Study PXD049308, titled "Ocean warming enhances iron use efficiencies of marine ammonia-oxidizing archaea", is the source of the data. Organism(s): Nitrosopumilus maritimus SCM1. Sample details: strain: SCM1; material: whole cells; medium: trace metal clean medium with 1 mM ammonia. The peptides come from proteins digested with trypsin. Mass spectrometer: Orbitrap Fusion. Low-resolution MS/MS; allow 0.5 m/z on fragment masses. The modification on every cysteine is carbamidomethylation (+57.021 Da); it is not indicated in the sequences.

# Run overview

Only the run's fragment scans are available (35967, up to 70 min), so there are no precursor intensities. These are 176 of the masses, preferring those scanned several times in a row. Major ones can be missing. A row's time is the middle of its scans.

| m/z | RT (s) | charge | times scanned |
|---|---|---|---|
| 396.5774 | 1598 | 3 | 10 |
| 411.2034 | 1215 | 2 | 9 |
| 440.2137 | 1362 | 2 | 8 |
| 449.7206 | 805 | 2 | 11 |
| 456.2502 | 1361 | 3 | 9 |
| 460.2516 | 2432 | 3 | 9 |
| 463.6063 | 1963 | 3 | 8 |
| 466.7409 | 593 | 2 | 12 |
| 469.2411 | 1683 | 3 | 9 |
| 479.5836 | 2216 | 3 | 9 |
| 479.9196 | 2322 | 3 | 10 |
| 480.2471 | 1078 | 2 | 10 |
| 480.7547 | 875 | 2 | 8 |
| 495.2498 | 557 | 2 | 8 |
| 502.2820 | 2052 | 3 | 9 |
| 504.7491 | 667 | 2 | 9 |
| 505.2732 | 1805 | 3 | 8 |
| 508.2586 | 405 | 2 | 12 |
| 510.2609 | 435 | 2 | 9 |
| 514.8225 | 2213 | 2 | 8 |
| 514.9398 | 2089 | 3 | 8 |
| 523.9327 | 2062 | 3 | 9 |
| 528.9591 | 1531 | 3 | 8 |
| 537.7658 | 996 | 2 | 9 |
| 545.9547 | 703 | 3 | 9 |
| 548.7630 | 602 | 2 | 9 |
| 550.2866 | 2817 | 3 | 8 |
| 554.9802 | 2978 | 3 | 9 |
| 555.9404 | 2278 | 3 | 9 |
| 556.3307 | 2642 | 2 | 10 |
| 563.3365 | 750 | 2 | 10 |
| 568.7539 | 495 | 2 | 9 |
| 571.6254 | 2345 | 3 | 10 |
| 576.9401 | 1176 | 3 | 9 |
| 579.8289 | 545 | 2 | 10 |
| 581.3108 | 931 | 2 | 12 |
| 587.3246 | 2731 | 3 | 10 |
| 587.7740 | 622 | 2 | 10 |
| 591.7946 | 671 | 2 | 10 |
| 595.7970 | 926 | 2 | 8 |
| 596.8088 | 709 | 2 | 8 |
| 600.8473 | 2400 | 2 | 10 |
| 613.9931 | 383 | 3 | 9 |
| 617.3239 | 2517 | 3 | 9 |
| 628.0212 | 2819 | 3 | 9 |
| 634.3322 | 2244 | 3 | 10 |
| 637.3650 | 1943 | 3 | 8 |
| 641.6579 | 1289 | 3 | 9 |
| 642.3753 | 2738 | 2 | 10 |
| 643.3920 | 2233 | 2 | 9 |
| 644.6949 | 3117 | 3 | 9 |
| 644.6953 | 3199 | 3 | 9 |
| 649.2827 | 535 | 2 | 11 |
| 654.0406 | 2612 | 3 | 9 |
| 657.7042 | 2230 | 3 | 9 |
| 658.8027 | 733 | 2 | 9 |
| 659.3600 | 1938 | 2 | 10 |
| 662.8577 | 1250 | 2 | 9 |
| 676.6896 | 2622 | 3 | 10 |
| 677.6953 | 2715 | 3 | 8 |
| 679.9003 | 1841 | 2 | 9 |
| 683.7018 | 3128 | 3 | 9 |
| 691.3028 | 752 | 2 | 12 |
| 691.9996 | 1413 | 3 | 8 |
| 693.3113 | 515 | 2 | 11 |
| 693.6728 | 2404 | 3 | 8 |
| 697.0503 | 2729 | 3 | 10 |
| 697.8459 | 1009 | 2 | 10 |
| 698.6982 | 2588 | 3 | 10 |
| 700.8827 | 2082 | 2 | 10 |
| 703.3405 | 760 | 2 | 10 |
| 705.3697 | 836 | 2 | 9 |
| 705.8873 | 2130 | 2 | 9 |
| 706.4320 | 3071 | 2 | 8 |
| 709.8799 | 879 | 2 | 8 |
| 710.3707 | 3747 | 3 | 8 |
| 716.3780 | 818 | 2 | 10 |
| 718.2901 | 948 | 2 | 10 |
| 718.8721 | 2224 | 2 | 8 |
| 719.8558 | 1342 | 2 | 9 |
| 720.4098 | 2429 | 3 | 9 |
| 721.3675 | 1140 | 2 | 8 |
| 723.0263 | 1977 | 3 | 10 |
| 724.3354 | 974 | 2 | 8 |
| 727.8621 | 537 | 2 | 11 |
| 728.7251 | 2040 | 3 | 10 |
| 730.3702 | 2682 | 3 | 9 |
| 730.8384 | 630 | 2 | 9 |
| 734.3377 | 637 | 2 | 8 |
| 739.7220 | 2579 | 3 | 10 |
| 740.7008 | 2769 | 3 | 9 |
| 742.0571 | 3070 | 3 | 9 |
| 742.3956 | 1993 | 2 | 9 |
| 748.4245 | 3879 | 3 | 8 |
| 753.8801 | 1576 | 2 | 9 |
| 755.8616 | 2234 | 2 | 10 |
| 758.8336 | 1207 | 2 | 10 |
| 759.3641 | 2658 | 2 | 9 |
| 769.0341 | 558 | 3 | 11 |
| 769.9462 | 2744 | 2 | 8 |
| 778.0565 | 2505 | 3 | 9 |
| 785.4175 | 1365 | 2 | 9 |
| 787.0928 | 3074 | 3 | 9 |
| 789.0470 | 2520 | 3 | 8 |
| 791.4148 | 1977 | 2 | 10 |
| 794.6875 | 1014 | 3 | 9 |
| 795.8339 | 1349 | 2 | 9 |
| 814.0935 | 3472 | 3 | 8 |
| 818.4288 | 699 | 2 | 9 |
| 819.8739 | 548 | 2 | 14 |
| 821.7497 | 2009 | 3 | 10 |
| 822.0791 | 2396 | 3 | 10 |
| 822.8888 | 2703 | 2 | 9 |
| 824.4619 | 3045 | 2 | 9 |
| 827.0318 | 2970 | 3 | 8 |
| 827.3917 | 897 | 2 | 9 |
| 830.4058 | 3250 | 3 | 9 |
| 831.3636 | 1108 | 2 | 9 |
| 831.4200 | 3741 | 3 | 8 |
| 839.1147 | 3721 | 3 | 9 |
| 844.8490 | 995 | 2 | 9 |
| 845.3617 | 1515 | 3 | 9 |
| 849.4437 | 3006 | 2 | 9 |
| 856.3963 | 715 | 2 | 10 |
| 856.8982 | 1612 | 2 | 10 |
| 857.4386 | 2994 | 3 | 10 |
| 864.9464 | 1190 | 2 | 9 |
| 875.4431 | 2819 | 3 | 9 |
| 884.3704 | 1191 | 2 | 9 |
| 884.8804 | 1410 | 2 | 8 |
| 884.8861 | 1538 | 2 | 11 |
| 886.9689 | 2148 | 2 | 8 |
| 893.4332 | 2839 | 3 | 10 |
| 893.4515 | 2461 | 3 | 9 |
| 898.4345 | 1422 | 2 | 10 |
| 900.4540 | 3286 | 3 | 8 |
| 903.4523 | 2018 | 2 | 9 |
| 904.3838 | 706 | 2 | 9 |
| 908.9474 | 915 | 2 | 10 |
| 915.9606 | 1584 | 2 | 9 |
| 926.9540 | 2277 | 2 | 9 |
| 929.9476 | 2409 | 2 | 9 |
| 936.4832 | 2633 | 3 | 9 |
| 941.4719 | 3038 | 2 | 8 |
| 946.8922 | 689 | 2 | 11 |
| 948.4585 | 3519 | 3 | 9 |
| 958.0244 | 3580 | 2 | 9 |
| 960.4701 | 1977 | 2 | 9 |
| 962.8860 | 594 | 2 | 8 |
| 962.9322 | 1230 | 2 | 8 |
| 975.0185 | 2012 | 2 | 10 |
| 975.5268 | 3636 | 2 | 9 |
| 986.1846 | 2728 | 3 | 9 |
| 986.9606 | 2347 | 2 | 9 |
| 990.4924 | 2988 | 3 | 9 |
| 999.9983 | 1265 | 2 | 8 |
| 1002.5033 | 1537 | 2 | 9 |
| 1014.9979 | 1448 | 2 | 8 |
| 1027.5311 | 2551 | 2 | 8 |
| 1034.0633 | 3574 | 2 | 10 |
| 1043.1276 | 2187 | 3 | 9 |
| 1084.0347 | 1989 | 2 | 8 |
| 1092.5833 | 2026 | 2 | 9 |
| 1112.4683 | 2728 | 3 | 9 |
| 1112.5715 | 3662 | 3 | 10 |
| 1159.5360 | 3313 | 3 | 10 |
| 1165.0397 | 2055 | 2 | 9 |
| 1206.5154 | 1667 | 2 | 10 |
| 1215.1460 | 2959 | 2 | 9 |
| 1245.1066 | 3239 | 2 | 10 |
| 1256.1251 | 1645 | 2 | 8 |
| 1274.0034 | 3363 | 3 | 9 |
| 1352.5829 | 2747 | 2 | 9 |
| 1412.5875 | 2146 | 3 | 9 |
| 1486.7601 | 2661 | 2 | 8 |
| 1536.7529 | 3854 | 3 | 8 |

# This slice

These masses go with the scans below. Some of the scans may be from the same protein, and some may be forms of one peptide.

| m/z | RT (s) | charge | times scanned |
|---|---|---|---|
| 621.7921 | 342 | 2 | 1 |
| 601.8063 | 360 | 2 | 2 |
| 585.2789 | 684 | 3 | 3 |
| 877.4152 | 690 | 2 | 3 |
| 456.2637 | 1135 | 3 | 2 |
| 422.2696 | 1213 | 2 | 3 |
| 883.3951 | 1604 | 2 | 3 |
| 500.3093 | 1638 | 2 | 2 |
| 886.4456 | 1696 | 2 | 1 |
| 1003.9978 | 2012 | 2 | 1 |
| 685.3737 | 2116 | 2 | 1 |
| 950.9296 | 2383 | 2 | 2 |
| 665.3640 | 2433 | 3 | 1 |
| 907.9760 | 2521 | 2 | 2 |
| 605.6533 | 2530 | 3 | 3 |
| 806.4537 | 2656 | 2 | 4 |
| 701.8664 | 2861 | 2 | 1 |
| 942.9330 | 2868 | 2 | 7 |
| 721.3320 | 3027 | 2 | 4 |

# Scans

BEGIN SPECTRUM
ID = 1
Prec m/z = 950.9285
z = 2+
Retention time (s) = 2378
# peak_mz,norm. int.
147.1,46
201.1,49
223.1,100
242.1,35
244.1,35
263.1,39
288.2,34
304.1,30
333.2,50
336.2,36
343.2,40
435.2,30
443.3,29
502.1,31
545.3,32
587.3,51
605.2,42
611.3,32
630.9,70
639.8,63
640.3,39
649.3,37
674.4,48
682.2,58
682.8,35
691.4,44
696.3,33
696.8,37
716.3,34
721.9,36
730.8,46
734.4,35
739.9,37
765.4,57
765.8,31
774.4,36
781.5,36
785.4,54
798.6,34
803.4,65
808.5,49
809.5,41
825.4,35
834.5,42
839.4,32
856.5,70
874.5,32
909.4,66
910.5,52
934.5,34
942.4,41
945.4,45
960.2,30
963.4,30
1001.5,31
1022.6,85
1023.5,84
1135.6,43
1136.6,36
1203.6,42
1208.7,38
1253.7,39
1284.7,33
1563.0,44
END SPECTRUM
Putative peptide: EEGKTEEAAM[+15.9949]EGLSSLFG, very strong, 99%
From: Large ribosomal subunit protein P1 (rpl12, A9A571)
Assignments: 223.1 y2 | 336.2 y3 | 545.3 b5 | 674.4 b6 | 803.4 b7 | 874.5 b8 | 945.4 b9 | 785.4 b7-H2O | 856.5 b8-H2O | 288.2 a3

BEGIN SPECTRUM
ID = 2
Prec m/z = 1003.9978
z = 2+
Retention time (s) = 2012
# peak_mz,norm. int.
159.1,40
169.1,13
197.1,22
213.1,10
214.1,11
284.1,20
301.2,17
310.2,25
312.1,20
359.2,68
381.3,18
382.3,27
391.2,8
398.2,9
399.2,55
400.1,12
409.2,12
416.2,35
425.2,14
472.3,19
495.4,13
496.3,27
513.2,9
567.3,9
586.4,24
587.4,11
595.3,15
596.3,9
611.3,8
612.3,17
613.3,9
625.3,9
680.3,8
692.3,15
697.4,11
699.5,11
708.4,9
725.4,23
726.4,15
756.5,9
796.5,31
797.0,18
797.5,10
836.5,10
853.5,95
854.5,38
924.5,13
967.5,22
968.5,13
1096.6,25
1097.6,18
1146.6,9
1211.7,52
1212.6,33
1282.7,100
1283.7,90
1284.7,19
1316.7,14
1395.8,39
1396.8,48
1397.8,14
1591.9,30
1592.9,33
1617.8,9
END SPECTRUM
Putative peptide: WNDPVIADENPGLNLPDK, very strong, 99%
From: Phosphate ABC transporter, periplasmic phosphate-binding protein (Nmar_0479, A9A189)
Assignments: 359.2 y3 | 472.3 y4 | 586.4 y5 | 699.5 y6 | 756.5 y7 | 853.5 y8 | 967.5 y9 | 1096.6 y10 | 1211.7 y11 | 1282.7 y12 | 1395.8 y13 | 1591.9 y15 | 301.2 b2 | 416.2 b3 | 513.2 b4 | 612.3 b5 | 725.4 b6 | 836.5 y8-NH3 | 284.1 b2-NH3 | 398.2 b3-H2O | 399.2 b3-NH3 | 495.4 b4-H2O | 496.3 b4-NH3 | 595.3 b5-NH3 | 708.4 b6-NH3 | 697.4 a6 | 796.5 b7 or y15^2 | 400.1 b3-NH3 iso1 | 587.4 y5 iso1 | 613.3 b5 iso1 | 854.5 y8 iso1 | 968.5 y9 iso1 | 1097.6 y10 iso1 | 1212.6 y11 iso1 | 1283.7 y12 iso1 | 1592.9 y15 iso1

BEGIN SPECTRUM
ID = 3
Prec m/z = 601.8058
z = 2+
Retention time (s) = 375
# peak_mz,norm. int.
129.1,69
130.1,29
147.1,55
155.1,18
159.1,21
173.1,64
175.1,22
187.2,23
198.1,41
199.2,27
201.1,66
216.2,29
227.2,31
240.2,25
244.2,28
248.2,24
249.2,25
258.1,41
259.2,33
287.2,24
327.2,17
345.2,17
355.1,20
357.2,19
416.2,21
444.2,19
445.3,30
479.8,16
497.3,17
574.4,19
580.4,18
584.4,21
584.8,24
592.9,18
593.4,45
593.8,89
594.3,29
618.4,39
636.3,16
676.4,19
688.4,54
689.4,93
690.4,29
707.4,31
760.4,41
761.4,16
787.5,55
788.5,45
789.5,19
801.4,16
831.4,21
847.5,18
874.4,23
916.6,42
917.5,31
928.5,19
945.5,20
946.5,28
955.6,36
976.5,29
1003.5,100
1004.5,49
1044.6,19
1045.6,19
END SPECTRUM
Putative peptide: ASGAEVNEAQVK, very strong, 99%
From: Large ribosomal subunit protein P1 (rpl12, A9A571)
Assignments: 147.1 y1 | 445.3 y4 | 574.4 y5 | 688.4 y6 | 787.5 y7 | 916.6 y8 | 1044.6 y10 | 159.1 b2 | 216.2 b3 | 287.2 b4 | 416.2 b5 | 129.1 y1-H2O | 357.2 y3-NH3 | 198.1 b3-H2O | 497.3 b6-H2O | 801.4 a9 | 592.9 parent-H2O^2 | 917.5 y8 iso1

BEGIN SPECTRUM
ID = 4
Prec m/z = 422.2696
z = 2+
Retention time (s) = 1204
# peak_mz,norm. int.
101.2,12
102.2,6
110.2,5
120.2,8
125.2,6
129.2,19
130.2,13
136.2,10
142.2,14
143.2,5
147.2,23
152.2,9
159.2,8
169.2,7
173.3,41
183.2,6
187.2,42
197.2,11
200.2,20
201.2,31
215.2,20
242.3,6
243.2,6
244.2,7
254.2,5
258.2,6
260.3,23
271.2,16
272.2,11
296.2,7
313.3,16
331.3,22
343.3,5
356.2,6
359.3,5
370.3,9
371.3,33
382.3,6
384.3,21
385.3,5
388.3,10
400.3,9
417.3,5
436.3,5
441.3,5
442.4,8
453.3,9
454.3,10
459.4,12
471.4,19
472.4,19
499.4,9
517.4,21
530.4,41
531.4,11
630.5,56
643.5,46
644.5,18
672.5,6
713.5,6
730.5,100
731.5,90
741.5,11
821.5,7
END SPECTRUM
Putative peptide: ISLAQAIK, very strong, 99%
From: DoxX family protein (Nmar_0693, A9A4A0)
Assignments: 147.2 y1 | 260.3 y2 | 331.3 y3 | 459.4 y4 | 530.4 y5 | 643.5 y6 | 730.5 y7 | 201.2 b2 | 385.3 b4 | 129.2 y1-H2O | 242.3 y2-H2O | 243.2 y2-NH3 | 313.3 y3-H2O | 441.3 y4-H2O | 442.4 y4-NH3 | 713.5 y7-NH3 | 183.2 b2-H2O | 296.2 b3-H2O | 173.3 a2 | 531.4 y5 iso1 | 644.5 y6 iso1

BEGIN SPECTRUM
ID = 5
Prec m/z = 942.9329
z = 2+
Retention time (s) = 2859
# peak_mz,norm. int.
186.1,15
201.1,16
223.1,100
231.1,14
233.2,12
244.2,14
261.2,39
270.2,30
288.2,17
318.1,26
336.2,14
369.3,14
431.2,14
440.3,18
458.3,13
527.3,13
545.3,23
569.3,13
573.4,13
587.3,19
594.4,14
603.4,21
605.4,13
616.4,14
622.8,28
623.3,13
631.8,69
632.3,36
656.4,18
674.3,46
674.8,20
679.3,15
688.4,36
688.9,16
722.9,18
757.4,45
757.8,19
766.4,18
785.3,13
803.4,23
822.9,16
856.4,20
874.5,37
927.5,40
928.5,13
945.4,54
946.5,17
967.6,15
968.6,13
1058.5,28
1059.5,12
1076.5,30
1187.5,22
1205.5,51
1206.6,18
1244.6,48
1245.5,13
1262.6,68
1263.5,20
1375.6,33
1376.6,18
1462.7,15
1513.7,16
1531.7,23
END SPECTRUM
Compared with scan 1, the neutral mass is about 15.99 Da lighter. Shared peaks include scan 1's b5, b6, b7, b8, b9, y2 and y3.
Putative peptide: EEGKTEEAAMEGLSSLFG, very strong, 99%
From: Large ribosomal subunit protein P1 (rpl12, A9A571)
Assignments: 223.1 y2 | 336.2 y3 | 623.3 y6 | 545.3 b5 | 674.3 b6 | 803.4 b7 | 874.5 b8 | 945.4 b9 | 1076.5 b10 | 1205.5 b11 | 603.4 b11^2 | 1262.6 b12 | 631.8 b12^2 | 1375.6 b13 | 688.4 b13^2 | 1462.7 b14 | 318.1 y3-H2O | 605.4 y6-H2O | 527.3 b5-H2O | 656.4 b6-H2O | 785.3 b7-H2O | 856.4 b8-H2O | 927.5 b9-H2O | 1058.5 b10-H2O | 1187.5 b11-H2O | 1244.6 b12-H2O | 1531.7 b15-H2O | 231.1 a2 | 288.2 a3 | 928.5 b9-H2O iso1 | 946.5 b9 iso1 | 1206.6 b11 iso1 | 1263.5 b12 iso1 | 1376.6 b13 iso1

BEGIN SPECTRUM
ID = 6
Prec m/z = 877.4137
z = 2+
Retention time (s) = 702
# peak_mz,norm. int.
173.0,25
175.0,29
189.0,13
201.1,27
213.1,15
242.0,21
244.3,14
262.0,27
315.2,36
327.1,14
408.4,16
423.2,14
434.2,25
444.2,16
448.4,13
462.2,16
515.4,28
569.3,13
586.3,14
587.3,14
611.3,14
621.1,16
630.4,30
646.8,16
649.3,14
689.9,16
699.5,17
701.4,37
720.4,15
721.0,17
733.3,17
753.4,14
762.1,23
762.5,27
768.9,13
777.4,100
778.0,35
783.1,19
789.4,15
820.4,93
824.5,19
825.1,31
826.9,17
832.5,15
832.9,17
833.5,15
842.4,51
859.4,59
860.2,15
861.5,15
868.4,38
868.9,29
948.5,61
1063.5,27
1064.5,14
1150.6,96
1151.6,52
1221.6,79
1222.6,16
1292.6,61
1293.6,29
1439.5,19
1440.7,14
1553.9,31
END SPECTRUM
Putative peptide: TVNFAASDKPMSNSER, very strong, 99%
From: Phosphate ABC transporter, periplasmic phosphate-binding protein (Nmar_0479, A9A189)
Assignments: 175.0 y1 | 820.4 y7 | 948.5 y8 | 1063.5 y9 | 1150.6 y10 | 1221.6 y11 | 611.3 y11^2 | 1292.6 y12 | 646.8 y12^2 | 720.4 y13^2 | 1553.9 y14 | 777.4 y14^2 | 826.9 y15^2 | 201.1 b2 | 315.2 b3 | 462.2 b4 | 444.2 b4-H2O | 515.4 b5-H2O | 586.3 b6-H2O | 789.4 b8-NH3 | 173.0 a2 | 434.2 a4 | 868.4 parent-H2O^2 | 1064.5 y9 iso1 | 1151.6 y10 iso1 | 1222.6 y11 iso1 | 1293.6 y12 iso1

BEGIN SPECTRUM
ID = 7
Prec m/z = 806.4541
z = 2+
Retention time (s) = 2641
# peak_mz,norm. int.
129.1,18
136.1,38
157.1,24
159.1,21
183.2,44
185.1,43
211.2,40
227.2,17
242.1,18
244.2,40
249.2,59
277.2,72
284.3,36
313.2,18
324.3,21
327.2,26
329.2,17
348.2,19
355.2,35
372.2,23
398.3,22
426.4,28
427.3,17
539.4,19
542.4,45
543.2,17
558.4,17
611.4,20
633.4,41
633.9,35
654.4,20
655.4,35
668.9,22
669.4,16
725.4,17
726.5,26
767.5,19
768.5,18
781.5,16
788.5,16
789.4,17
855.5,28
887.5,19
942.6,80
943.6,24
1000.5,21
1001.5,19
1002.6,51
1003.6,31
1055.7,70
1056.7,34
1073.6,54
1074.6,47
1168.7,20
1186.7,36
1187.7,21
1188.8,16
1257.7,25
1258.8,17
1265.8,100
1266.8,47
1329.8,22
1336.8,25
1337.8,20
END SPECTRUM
Putative peptide: ALVAALADVNIDEAVK, very strong, 99%
From: Large ribosomal subunit protein P1 (rpl12, A9A571)
Assignments: 788.5 y7 | 887.5 y8 | 1002.6 y9 | 1073.6 y10 | 1186.7 y11 | 1257.7 y12 | 185.1 b2 | 284.3 b3 | 355.2 b4 | 426.4 b5 | 539.4 b6 | 725.4 b8 | 129.1 y1-H2O | 1168.7 y11-H2O | 157.1 a2 | 398.3 a5 | 1003.6 y9 iso1 | 1074.6 y10 iso1 | 1187.7 y11 iso1 | 1258.8 y12 iso1

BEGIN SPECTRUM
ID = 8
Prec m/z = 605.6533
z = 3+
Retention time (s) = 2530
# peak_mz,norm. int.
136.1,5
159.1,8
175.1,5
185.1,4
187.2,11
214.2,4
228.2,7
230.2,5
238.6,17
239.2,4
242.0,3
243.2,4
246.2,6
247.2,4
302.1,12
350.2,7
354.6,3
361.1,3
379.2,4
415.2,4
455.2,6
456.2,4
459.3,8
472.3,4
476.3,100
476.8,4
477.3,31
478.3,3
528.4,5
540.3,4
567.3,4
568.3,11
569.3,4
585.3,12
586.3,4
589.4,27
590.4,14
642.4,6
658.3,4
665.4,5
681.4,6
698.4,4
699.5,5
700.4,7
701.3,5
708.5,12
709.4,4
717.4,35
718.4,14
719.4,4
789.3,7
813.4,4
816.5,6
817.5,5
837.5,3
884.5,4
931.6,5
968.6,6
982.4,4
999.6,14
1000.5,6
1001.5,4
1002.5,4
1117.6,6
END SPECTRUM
Putative peptide: SAAQNLLDADVQIPGFR, very strong, 99%
From: Protein translocase subunit SecY (secY, A9A599)
Assignments: 175.1 y1 | 379.2 y3 | 476.3 y4 | 238.6 y4^2 | 589.4 y5 | 717.4 y6 | 816.5 y7 | 931.6 y8 | 1117.6 y10 | 159.1 b2 | 230.2 b3 | 472.3 b5 | 585.3 b6 | 698.4 b7 | 813.4 b8 | 884.5 b9 | 999.6 b10 | 459.3 y4-NH3 | 700.4 y6-NH3 | 567.3 b6-H2O | 568.3 b6-NH3 | 681.4 b7-NH3 | 569.3 b6-NH3 iso1 | 586.3 b6 iso1 | 718.4 y6 iso1 | 1000.5 b10 iso1

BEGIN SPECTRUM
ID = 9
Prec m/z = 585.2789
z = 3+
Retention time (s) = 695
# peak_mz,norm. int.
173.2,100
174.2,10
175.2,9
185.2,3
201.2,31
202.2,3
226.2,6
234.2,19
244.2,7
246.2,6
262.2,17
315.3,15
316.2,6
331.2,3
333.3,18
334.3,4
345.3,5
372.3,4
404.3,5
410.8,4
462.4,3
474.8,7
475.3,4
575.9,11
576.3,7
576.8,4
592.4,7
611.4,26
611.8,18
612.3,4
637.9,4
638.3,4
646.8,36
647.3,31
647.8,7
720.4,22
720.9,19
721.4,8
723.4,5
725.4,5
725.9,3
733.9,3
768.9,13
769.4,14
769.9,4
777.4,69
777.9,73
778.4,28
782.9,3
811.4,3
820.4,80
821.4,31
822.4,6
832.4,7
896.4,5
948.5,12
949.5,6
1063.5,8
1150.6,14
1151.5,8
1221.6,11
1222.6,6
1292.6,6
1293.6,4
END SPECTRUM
Same neutral mass as scan 6, in a different charge state and at about the same time. Shared peaks include that scan's y9, y10, y11, y11^2, y12, y12^2, y13^2 and y14^2.
Putative peptide: TVNFAASDKPMSNSER, very strong, 99%
From: Phosphate ABC transporter, periplasmic phosphate-binding protein (Nmar_0479, A9A189)
Assignments: 175.2 y1 | 592.4 y5 | 723.4 y6 | 820.4 y7 | 410.8 y7^2 | 948.5 y8 | 474.8 y8^2 | 1063.5 y9 | 1150.6 y10 | 575.9 y10^2 | 1221.6 y11 | 611.4 y11^2 | 1292.6 y12 | 646.8 y12^2 | 720.4 y13^2 | 777.4 y14^2 | 201.2 b2 | 315.3 b3 | 462.4 b4 | 725.9 b14^2 | 637.9 y12-H2O^2 | 173.2 a2 | 821.4 y7 iso1 | 949.5 y8 iso1 | 1151.5 y10 iso1 | 1222.6 y11 iso1 | 1293.6 y12 iso1

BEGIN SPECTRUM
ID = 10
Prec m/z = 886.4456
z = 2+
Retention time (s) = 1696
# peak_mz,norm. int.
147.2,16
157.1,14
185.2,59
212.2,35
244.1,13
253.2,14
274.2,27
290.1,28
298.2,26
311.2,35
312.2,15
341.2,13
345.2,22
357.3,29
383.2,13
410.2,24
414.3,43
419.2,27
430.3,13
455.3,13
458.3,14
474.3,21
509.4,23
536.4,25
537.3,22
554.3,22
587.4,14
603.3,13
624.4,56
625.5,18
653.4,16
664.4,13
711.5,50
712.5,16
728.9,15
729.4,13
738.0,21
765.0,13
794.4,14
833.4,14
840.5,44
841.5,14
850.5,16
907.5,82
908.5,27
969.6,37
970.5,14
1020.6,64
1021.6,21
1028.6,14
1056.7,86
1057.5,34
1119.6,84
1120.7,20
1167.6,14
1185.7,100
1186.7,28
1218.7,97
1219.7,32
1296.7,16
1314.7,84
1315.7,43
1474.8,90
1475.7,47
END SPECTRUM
Putative peptide: IAICEESEESPLGPIK, very strong, 99%
From: UPF0201 protein Nmar_1779 (Nmar_1779, A9A3X5)
Assignments: 147.2 y1 | 357.3 y3 | 414.3 y4 | 624.4 y6 | 711.5 y7 | 840.5 y8 | 969.6 y9 | 1056.7 y10 | 1185.7 y11 | 1314.7 y12 | 1474.8 y13 | 738.0 y13^2 | 794.4 y14^2 | 185.2 b2 | 298.2 b3 | 458.3 b4 | 587.4 b5 | 509.4 y5-H2O | 1167.6 y11-H2O | 1296.7 y12-H2O | 157.1 a2 | 430.3 a4 | 625.5 y6 iso1 | 712.5 y7 iso1 | 841.5 y8 iso1 | 970.5 y9 iso1 | 1057.5 y10 iso1 | 1186.7 y11 iso1 | 1315.7 y12 iso1 | 1475.7 y13 iso1

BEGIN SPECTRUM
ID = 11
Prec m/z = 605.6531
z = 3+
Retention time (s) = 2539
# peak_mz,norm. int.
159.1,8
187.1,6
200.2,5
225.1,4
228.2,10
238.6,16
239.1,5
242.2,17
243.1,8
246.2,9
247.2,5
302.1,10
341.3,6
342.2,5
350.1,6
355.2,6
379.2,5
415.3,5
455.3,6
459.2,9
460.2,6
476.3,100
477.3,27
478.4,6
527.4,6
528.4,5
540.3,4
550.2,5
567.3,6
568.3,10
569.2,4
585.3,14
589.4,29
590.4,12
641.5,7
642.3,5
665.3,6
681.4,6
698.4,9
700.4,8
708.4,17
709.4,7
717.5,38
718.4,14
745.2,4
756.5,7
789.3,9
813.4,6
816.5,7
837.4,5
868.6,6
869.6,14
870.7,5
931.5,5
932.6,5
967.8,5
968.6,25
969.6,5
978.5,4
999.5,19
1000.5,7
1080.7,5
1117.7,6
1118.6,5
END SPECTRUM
Same precursor as scan 8 and at about the same time. The peaks in common include that scan's y3, y4, y4^2, y5, y6, y7, y8 and y10.
Putative peptide: SAAQNLLDADVQIPGFR, very strong, 99%
From: Protein translocase subunit SecY (secY, A9A599)
Assignments: 379.2 y3 | 476.3 y4 | 238.6 y4^2 | 589.4 y5 | 717.5 y6 | 816.5 y7 | 931.5 y8 | 1117.7 y10 | 159.1 b2 | 585.3 b6 | 698.4 b7 | 813.4 b8 | 999.5 b10 | 459.2 y4-NH3 | 700.4 y6-NH3 | 455.3 b5-NH3 | 568.3 b6-NH3 | 681.4 b7-NH3 | 477.3 y4 iso1 | 569.2 b6-NH3 iso1 | 590.4 y5 iso1 | 718.4 y6 iso1 | 1000.5 b10 iso1 | 1118.6 y10 iso1

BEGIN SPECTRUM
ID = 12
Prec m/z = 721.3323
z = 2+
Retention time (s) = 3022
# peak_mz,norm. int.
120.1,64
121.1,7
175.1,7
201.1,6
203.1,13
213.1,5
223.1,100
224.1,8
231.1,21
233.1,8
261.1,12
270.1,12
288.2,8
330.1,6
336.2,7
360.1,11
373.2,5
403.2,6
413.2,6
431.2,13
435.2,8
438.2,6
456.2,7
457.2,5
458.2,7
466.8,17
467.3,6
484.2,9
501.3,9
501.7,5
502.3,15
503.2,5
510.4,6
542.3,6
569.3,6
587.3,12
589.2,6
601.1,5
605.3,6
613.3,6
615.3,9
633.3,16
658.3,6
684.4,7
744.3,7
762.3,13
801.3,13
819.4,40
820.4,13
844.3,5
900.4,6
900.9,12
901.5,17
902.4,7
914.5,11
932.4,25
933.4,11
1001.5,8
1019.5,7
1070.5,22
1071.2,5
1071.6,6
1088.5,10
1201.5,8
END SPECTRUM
Relative to scan 5, this peptide measures about 443.20 Da lighter. Recurring here: that scan's y2 and y3. Moved by the same mass: that scan's b6 to 231.1 (b2 here), b7 to 360.1 (b3 here), b8 to 431.2 (b4 here), b9 to 502.3 (b5 here), b10 to 633.3 (b6 here).
Putative peptide: TEEAAMEGLSSLFG, very strong, 99%
From: Large ribosomal subunit protein P1 (rpl12, A9A571)
Assignments: 223.1 y2 | 336.2 y3 | 510.4 y5 | 231.1 b2 | 360.1 b3 | 431.2 b4 | 502.3 b5 | 633.3 b6 | 762.3 b7 | 819.4 b8 | 932.4 b9 | 1019.5 b10 | 213.1 b2-H2O | 413.2 b4-H2O | 484.2 b5-H2O | 615.3 b6-H2O | 744.3 b7-H2O | 801.3 b8-H2O | 914.5 b9-H2O | 1001.5 b10-H2O | 1088.5 b11-H2O | 1201.5 b12-H2O | 203.1 a2 | 403.2 a4 | 120.1 Imm-F | 503.2 b5 iso1 | 820.4 b8 iso1 | 933.4 b9 iso1

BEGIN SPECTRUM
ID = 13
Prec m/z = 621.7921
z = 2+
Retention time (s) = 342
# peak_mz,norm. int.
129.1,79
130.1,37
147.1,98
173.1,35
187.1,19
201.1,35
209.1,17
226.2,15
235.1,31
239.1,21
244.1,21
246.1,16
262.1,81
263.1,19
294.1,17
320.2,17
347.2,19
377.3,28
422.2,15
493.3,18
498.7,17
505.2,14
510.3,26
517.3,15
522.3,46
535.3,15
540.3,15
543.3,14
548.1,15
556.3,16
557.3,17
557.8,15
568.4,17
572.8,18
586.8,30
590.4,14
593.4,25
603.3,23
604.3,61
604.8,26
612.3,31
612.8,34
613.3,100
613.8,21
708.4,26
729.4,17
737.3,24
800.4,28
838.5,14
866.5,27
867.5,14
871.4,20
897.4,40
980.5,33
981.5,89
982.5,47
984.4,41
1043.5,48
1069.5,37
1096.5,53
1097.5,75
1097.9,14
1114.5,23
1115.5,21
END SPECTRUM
Putative peptide: RYPQYSADDK, very strong, 99%
From: Uncharacterized protein (Nmar_0362, A9A474)
Assignments: 147.1 y1 | 262.1 y2 | 377.3 y3 | 535.3 y5 | 320.2 b2 | 708.4 b5 | 866.5 b7 | 981.5 b8 | 1096.5 b9 | 129.1 a1 | 517.3 a4 | 838.5 a7 | 612.8 parent-H2O^2 | 867.5 b7 iso1 | 982.5 b8 iso1

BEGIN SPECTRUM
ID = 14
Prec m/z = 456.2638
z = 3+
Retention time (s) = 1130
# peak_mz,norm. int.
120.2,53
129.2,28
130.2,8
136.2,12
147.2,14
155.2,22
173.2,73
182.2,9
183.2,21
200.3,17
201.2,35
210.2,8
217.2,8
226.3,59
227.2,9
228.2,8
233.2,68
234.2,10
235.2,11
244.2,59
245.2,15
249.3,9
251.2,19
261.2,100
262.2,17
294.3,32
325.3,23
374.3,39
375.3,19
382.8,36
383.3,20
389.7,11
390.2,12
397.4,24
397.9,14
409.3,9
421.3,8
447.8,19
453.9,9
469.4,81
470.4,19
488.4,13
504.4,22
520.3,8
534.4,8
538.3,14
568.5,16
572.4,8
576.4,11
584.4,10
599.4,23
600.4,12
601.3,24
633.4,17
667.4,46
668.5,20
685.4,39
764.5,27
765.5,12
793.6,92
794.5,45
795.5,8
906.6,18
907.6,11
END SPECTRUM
Putative peptide: AEPYLPQVPKPK, very strong, 99%
From: Protein translocase subunit SecY (secY, A9A599)
Assignments: 147.2 y1 | 244.2 y2 | 469.4 y4 | 235.2 y4^2 | 568.5 y5 | 233.2 y6^3 | 793.6 y7 | 397.4 y7^2 | 906.6 y8 | 453.9 y8^2 | 201.2 b2 | 129.2 y1-H2O | 226.3 y2-H2O | 183.2 b2-H2O | 173.2 a2 | 136.2 Imm-Y | 470.4 y4 iso1 | 794.5 y7 iso1 | 907.6 y8 iso1

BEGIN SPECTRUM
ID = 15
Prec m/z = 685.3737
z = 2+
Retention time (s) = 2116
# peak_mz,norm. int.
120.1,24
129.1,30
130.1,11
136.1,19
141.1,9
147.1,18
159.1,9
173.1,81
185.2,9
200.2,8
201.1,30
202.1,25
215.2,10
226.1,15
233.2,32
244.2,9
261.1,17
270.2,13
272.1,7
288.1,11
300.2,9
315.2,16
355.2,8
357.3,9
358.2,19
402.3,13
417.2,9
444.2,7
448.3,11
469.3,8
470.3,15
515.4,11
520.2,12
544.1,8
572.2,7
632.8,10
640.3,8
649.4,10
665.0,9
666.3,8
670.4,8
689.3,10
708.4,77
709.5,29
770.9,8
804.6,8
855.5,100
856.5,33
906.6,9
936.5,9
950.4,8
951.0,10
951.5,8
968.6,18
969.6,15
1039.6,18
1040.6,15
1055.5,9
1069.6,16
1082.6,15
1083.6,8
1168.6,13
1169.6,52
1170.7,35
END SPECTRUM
Putative peptide: SISNIFPYSTIK, very strong, 99%
From: UPF0201 protein Nmar_1779 (Nmar_1779, A9A3X5)
Assignments: 147.1 y1 | 448.3 y4 | 708.4 y6 | 355.2 y6^2 | 855.5 y7 | 968.6 y8 | 1082.6 y9 | 1169.6 y10 | 201.1 b2 | 288.1 b3 | 402.3 b4 | 515.4 b5 | 129.1 y1-H2O | 950.4 y8-H2O | 951.5 y8-NH3 | 270.2 b3-H2O | 173.1 a2 | 120.1 Imm-F | 136.1 Imm-Y | 709.5 y6 iso1 | 856.5 y7 iso1 | 1083.6 y9 iso1 | 1170.7 y10 iso1

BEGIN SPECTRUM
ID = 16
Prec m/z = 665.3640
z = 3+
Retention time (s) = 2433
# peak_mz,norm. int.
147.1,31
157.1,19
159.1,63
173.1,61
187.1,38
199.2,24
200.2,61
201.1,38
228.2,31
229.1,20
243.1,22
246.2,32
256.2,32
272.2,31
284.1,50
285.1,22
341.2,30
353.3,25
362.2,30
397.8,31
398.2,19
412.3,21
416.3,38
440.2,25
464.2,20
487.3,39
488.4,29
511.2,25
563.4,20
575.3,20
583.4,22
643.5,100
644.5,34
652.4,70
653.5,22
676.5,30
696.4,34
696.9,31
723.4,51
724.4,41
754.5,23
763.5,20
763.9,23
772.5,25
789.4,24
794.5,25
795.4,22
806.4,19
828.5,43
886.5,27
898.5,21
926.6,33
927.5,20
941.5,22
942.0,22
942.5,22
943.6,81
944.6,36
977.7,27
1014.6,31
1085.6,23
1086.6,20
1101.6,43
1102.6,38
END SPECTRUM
Putative peptide: SVPWPTGLAAAGNEGVAGIVK, very strong, 99%
From: Phosphate ABC transporter, periplasmic phosphate-binding protein (Nmar_0479, A9A189)
Assignments: 147.1 y1 | 246.2 y2 | 416.3 y4 | 487.3 y5 | 643.5 y7 | 772.5 y8 | 886.5 y9 | 943.6 y10 | 1014.6 y11 | 1085.6 y12 | 187.1 b2 | 284.1 b3 | 676.5 b14^2 | 228.2 y2-H2O | 341.2 y3-H2O | 398.2 y4-H2O | 256.2 a3 | 159.1 Imm-W | 644.5 y7 iso1 | 944.6 y10 iso1

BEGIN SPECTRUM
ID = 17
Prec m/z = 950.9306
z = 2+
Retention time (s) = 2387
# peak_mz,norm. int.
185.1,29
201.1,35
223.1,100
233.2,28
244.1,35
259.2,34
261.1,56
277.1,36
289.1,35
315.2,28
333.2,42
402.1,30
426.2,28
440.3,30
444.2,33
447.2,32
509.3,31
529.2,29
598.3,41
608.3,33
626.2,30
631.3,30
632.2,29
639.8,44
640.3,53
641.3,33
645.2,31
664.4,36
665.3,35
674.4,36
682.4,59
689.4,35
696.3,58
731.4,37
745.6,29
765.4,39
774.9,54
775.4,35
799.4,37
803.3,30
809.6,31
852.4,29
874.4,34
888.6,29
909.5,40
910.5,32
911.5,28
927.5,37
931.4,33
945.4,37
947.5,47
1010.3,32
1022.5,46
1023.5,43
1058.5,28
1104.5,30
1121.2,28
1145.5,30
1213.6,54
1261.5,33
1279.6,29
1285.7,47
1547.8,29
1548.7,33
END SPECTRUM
The same precursor as scan 1 and at about the same time. The peaks in common include scan 1's b6, b7, b8, b9 and y2.
Putative peptide: EEGKTEEAAM[+15.9949]EGLSSLFG, very strong, 99%
From: Large ribosomal subunit protein P1 (rpl12, A9A571)
Assignments: 223.1 y2 | 809.6 y8 | 259.2 b2 | 444.2 b4 | 674.4 b6 | 803.3 b7 | 874.4 b8 | 945.4 b9 | 426.2 b4-H2O | 1547.8 b15-H2O

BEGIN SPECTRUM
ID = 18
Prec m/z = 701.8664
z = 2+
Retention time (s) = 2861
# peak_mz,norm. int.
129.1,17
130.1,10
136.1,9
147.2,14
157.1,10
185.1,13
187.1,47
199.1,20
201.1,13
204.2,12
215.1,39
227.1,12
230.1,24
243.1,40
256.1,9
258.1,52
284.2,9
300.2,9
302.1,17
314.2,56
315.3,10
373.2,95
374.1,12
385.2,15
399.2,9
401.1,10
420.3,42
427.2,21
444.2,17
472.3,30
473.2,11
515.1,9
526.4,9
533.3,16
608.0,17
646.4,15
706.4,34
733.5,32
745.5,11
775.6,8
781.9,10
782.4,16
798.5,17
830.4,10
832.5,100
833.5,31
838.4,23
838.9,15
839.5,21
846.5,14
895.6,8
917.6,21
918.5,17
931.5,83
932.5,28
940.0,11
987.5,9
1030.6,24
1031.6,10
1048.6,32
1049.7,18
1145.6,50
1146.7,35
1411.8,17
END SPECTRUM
Putative peptide: AWDVVGELLSEGK, very strong, 99%
From: Uncharacterized protein (Nmar_0896, A9A281)
Assignments: 147.2 y1 | 204.2 y2 | 420.3 y4 | 533.3 y5 | 646.4 y6 | 832.5 y8 | 931.5 y9 | 1030.6 y10 | 1145.6 y11 | 258.1 b2 | 373.2 b3 | 472.3 b4 | 129.1 y1-H2O | 230.1 a2 | 444.2 a4 | 374.1 b3 iso1 | 473.2 b4 iso1 | 833.5 y8 iso1 | 932.5 y9 iso1 | 1031.6 y10 iso1 | 1146.7 y11 iso1

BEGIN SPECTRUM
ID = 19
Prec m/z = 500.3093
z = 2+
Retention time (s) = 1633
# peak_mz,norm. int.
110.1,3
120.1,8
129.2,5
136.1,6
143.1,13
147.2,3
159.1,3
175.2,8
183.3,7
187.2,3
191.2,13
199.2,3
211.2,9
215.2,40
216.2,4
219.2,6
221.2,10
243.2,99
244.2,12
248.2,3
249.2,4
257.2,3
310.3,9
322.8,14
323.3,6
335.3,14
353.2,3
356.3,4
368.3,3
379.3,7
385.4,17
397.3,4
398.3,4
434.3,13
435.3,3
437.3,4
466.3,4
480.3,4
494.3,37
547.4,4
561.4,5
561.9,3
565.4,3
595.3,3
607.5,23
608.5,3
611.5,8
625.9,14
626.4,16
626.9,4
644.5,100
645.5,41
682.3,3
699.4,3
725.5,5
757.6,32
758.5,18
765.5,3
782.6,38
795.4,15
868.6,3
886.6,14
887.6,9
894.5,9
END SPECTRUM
Putative peptide: IEIPIVSTK, very strong, 99%
From: Protein translocase subunit SecY (secY, A9A599)
Assignments: 147.2 y1 | 248.2 y2 | 335.3 y3 | 434.3 y4 | 547.4 y5 | 644.5 y6 | 322.8 y6^2 | 757.6 y7 | 379.3 y7^2 | 886.6 y8 | 243.2 b2 | 356.3 b3 | 129.2 y1-H2O | 626.4 y6-H2O | 868.6 y8-H2O | 215.2 a2 | 645.5 y6 iso1 | 758.5 y7 iso1 | 887.6 y8 iso1

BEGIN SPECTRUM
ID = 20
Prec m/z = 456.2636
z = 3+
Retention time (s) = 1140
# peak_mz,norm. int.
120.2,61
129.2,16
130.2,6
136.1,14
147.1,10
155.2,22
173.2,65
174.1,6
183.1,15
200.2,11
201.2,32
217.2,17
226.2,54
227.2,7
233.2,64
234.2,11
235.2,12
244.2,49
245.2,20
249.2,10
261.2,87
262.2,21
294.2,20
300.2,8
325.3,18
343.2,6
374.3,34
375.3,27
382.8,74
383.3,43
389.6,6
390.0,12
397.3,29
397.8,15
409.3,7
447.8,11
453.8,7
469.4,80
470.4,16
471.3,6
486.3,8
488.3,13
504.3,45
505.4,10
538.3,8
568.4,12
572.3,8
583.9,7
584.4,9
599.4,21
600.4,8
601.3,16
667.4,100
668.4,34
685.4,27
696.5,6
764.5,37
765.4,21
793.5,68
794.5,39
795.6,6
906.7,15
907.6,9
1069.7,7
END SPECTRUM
Same precursor as scan 14 and at about the same time. Shared peaks include scan 14's y4, y4^2, y5, y6^3, y7, y7^2, y8 and y8^2.
Putative peptide: AEPYLPQVPKPK, very strong, 99%
From: Protein translocase subunit SecY (secY, A9A599)
Assignments: 147.1 y1 | 244.2 y2 | 469.4 y4 | 235.2 y4^2 | 568.4 y5 | 696.5 y6 | 233.2 y6^3 | 793.5 y7 | 397.3 y7^2 | 906.7 y8 | 453.8 y8^2 | 1069.7 y9 | 583.9 y10^2 | 390.0 y10^3 | 201.2 b2 | 129.2 y1-H2O | 226.2 y2-H2O | 183.1 b2-H2O | 173.2 a2 | 136.1 Imm-Y | 470.4 y4 iso1 | 794.5 y7 iso1 | 907.6 y8 iso1

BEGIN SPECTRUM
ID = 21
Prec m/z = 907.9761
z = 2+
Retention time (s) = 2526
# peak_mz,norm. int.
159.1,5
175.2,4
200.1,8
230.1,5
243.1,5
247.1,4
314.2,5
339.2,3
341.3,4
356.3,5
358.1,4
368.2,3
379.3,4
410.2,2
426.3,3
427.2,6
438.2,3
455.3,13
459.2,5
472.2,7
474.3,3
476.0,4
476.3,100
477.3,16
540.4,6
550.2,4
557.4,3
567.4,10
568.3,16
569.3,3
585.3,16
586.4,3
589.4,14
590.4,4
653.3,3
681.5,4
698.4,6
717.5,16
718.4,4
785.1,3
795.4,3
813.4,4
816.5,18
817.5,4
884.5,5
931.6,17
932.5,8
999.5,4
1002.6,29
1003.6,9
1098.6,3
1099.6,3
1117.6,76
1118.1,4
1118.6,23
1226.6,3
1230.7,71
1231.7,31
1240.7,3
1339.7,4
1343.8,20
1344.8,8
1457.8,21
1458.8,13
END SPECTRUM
The same neutral mass as scan 11, at another charge and at about the same time. Shared peaks include that scan's b10, y3, y4, y5, y6, y7, y8 and y10.
Putative peptide: SAAQNLLDADVQIPGFR, very strong, 99%
From: Protein translocase subunit SecY (secY, A9A599)
Assignments: 175.2 y1 | 379.3 y3 | 476.3 y4 | 589.4 y5 | 717.5 y6 | 816.5 y7 | 931.6 y8 | 1002.6 y9 | 1117.6 y10 | 1230.7 y11 | 1343.8 y12 | 1457.8 y13 | 159.1 b2 | 230.1 b3 | 358.1 b4 | 472.2 b5 | 585.3 b6 | 698.4 b7 | 813.4 b8 | 884.5 b9 | 999.5 b10 | 1098.6 b11 | 1226.6 b12 | 1339.7 b13 | 459.2 y4-NH3 | 1099.6 y10-H2O | 341.3 b4-NH3 | 455.3 b5-NH3 | 567.4 b6-H2O | 568.3 b6-NH3 | 681.5 b7-NH3 | 795.4 b8-H2O | 557.4 a6 | 477.3 y4 iso1 | 569.3 b6-NH3 iso1 | 586.4 b6 iso1 | 590.4 y5 iso1 | 718.4 y6 iso1 | 817.5 y7 iso1 | 932.5 y8 iso1 | 1003.6 y9 iso1 | 1231.7 y11 iso1 | 1344.8 y12 iso1 | 1458.8 y13 iso1

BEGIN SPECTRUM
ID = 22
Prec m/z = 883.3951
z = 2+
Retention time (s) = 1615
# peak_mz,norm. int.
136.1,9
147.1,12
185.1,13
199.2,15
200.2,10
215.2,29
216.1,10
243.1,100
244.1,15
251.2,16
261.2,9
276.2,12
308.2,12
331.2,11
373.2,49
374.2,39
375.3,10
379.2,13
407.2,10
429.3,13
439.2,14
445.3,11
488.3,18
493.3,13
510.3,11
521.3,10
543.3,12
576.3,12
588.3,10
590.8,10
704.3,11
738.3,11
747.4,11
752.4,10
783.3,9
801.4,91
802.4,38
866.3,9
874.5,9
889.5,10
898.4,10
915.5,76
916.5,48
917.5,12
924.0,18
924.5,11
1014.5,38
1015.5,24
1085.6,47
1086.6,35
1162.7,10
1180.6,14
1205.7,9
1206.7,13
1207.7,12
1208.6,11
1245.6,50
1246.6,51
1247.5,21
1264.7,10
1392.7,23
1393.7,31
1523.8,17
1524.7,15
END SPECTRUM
Putative peptide: IEMFCAVNPSEDPEK, very strong, 99%
From: UPF0201 protein Nmar_1779 (Nmar_1779, A9A3X5)
Assignments: 147.1 y1 | 276.2 y2 | 373.2 y3 | 488.3 y4 | 704.3 y6 | 801.4 y7 | 915.5 y8 | 1014.5 y9 | 1085.6 y10 | 543.3 y10^2 | 1245.6 y11 | 1392.7 y12 | 1523.8 y13 | 243.1 b2 | 521.3 b4 | 752.4 b6 | 1393.7 b12 | 898.4 y8-NH3 | 215.2 a2 | 493.3 a4 | 874.5 parent-H2O^2 | 802.4 y7 iso1 | 916.5 y8 iso1 | 1015.5 y9 iso1 | 1086.6 y10 iso1 | 1524.7 y13 iso1

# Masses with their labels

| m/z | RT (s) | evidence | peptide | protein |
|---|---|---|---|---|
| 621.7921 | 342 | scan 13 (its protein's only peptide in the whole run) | RYPQYSADDK | Uncharacterized protein (A9A474) (rests on one peptide) |
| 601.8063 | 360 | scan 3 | ASGAEVNEAQVK | rpl12 |
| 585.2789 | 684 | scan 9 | TVNFAASDKPMSNSER | Phosphate ABC transporter, periplasmic phosphate-binding protein (A9A189) |
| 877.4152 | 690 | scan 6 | TVNFAASDKPMSNSER | Phosphate ABC transporter, periplasmic phosphate-binding protein (A9A189) |
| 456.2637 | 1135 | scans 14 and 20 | AEPYLPQVPKPK | secY |
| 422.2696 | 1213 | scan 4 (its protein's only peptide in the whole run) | ISLAQAIK | DoxX family protein (A9A4A0) (rests on one peptide) |
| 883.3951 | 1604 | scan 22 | IEMFCAVNPSEDPEK | UPF0201 protein Nmar_1779 (A9A3X5) |
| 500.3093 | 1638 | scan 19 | IEIPIVSTK | secY |
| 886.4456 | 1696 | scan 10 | IAICEESEESPLGPIK | UPF0201 protein Nmar_1779 (A9A3X5) |
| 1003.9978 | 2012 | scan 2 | WNDPVIADENPGLNLPDK | Phosphate ABC transporter, periplasmic phosphate-binding protein (A9A189) |
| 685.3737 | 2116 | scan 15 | SISNIFPYSTIK | UPF0201 protein Nmar_1779 (A9A3X5) |
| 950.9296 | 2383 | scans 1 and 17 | EEGKTEEAAM[+15.9949]EGLSSLFG | rpl12 |
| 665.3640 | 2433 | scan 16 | SVPWPTGLAAAGNEGVAGIVK | Phosphate ABC transporter, periplasmic phosphate-binding protein (A9A189) |
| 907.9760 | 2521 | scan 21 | SAAQNLLDADVQIPGFR | secY |
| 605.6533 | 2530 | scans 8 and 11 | SAAQNLLDADVQIPGFR | secY |
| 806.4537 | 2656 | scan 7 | ALVAALADVNIDEAVK | rpl12 |
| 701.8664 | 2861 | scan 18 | AWDVVGELLSEGK | Uncharacterized protein (A9A281) |
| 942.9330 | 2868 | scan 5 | EEGKTEEAAMEGLSSLFG | rpl12 |
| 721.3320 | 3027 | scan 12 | TEEAAMEGLSSLFG | rpl12 |

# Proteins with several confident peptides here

- Scans 1, 3, 5, 7, 12 and 17: 4 peptides of Large ribosomal subunit protein P1 (rpl12, A9A571). These scans cover residues 28-55 and 88-105 of its 105 residues.
- Scans 2, 6, 9 and 16: 3 peptides of Phosphate ABC transporter, periplasmic phosphate-binding protein (Nmar_0479, A9A189). These scans cover residues 86-101, 149-166 and 203-223 of its 417 residues.
- Scans 8, 11, 14, 19, 20 and 21: 3 peptides of Protein translocase subunit SecY (secY, A9A599). These scans cover residues 17-28, 259-267 and 383-399 of its 476 residues.
- Scans 10, 15 and 22: 3 peptides of UPF0201 protein Nmar_1779 (Nmar_1779, A9A3X5). These scans cover residues 10-24, 28-39 and 98-113 of its 134 residues.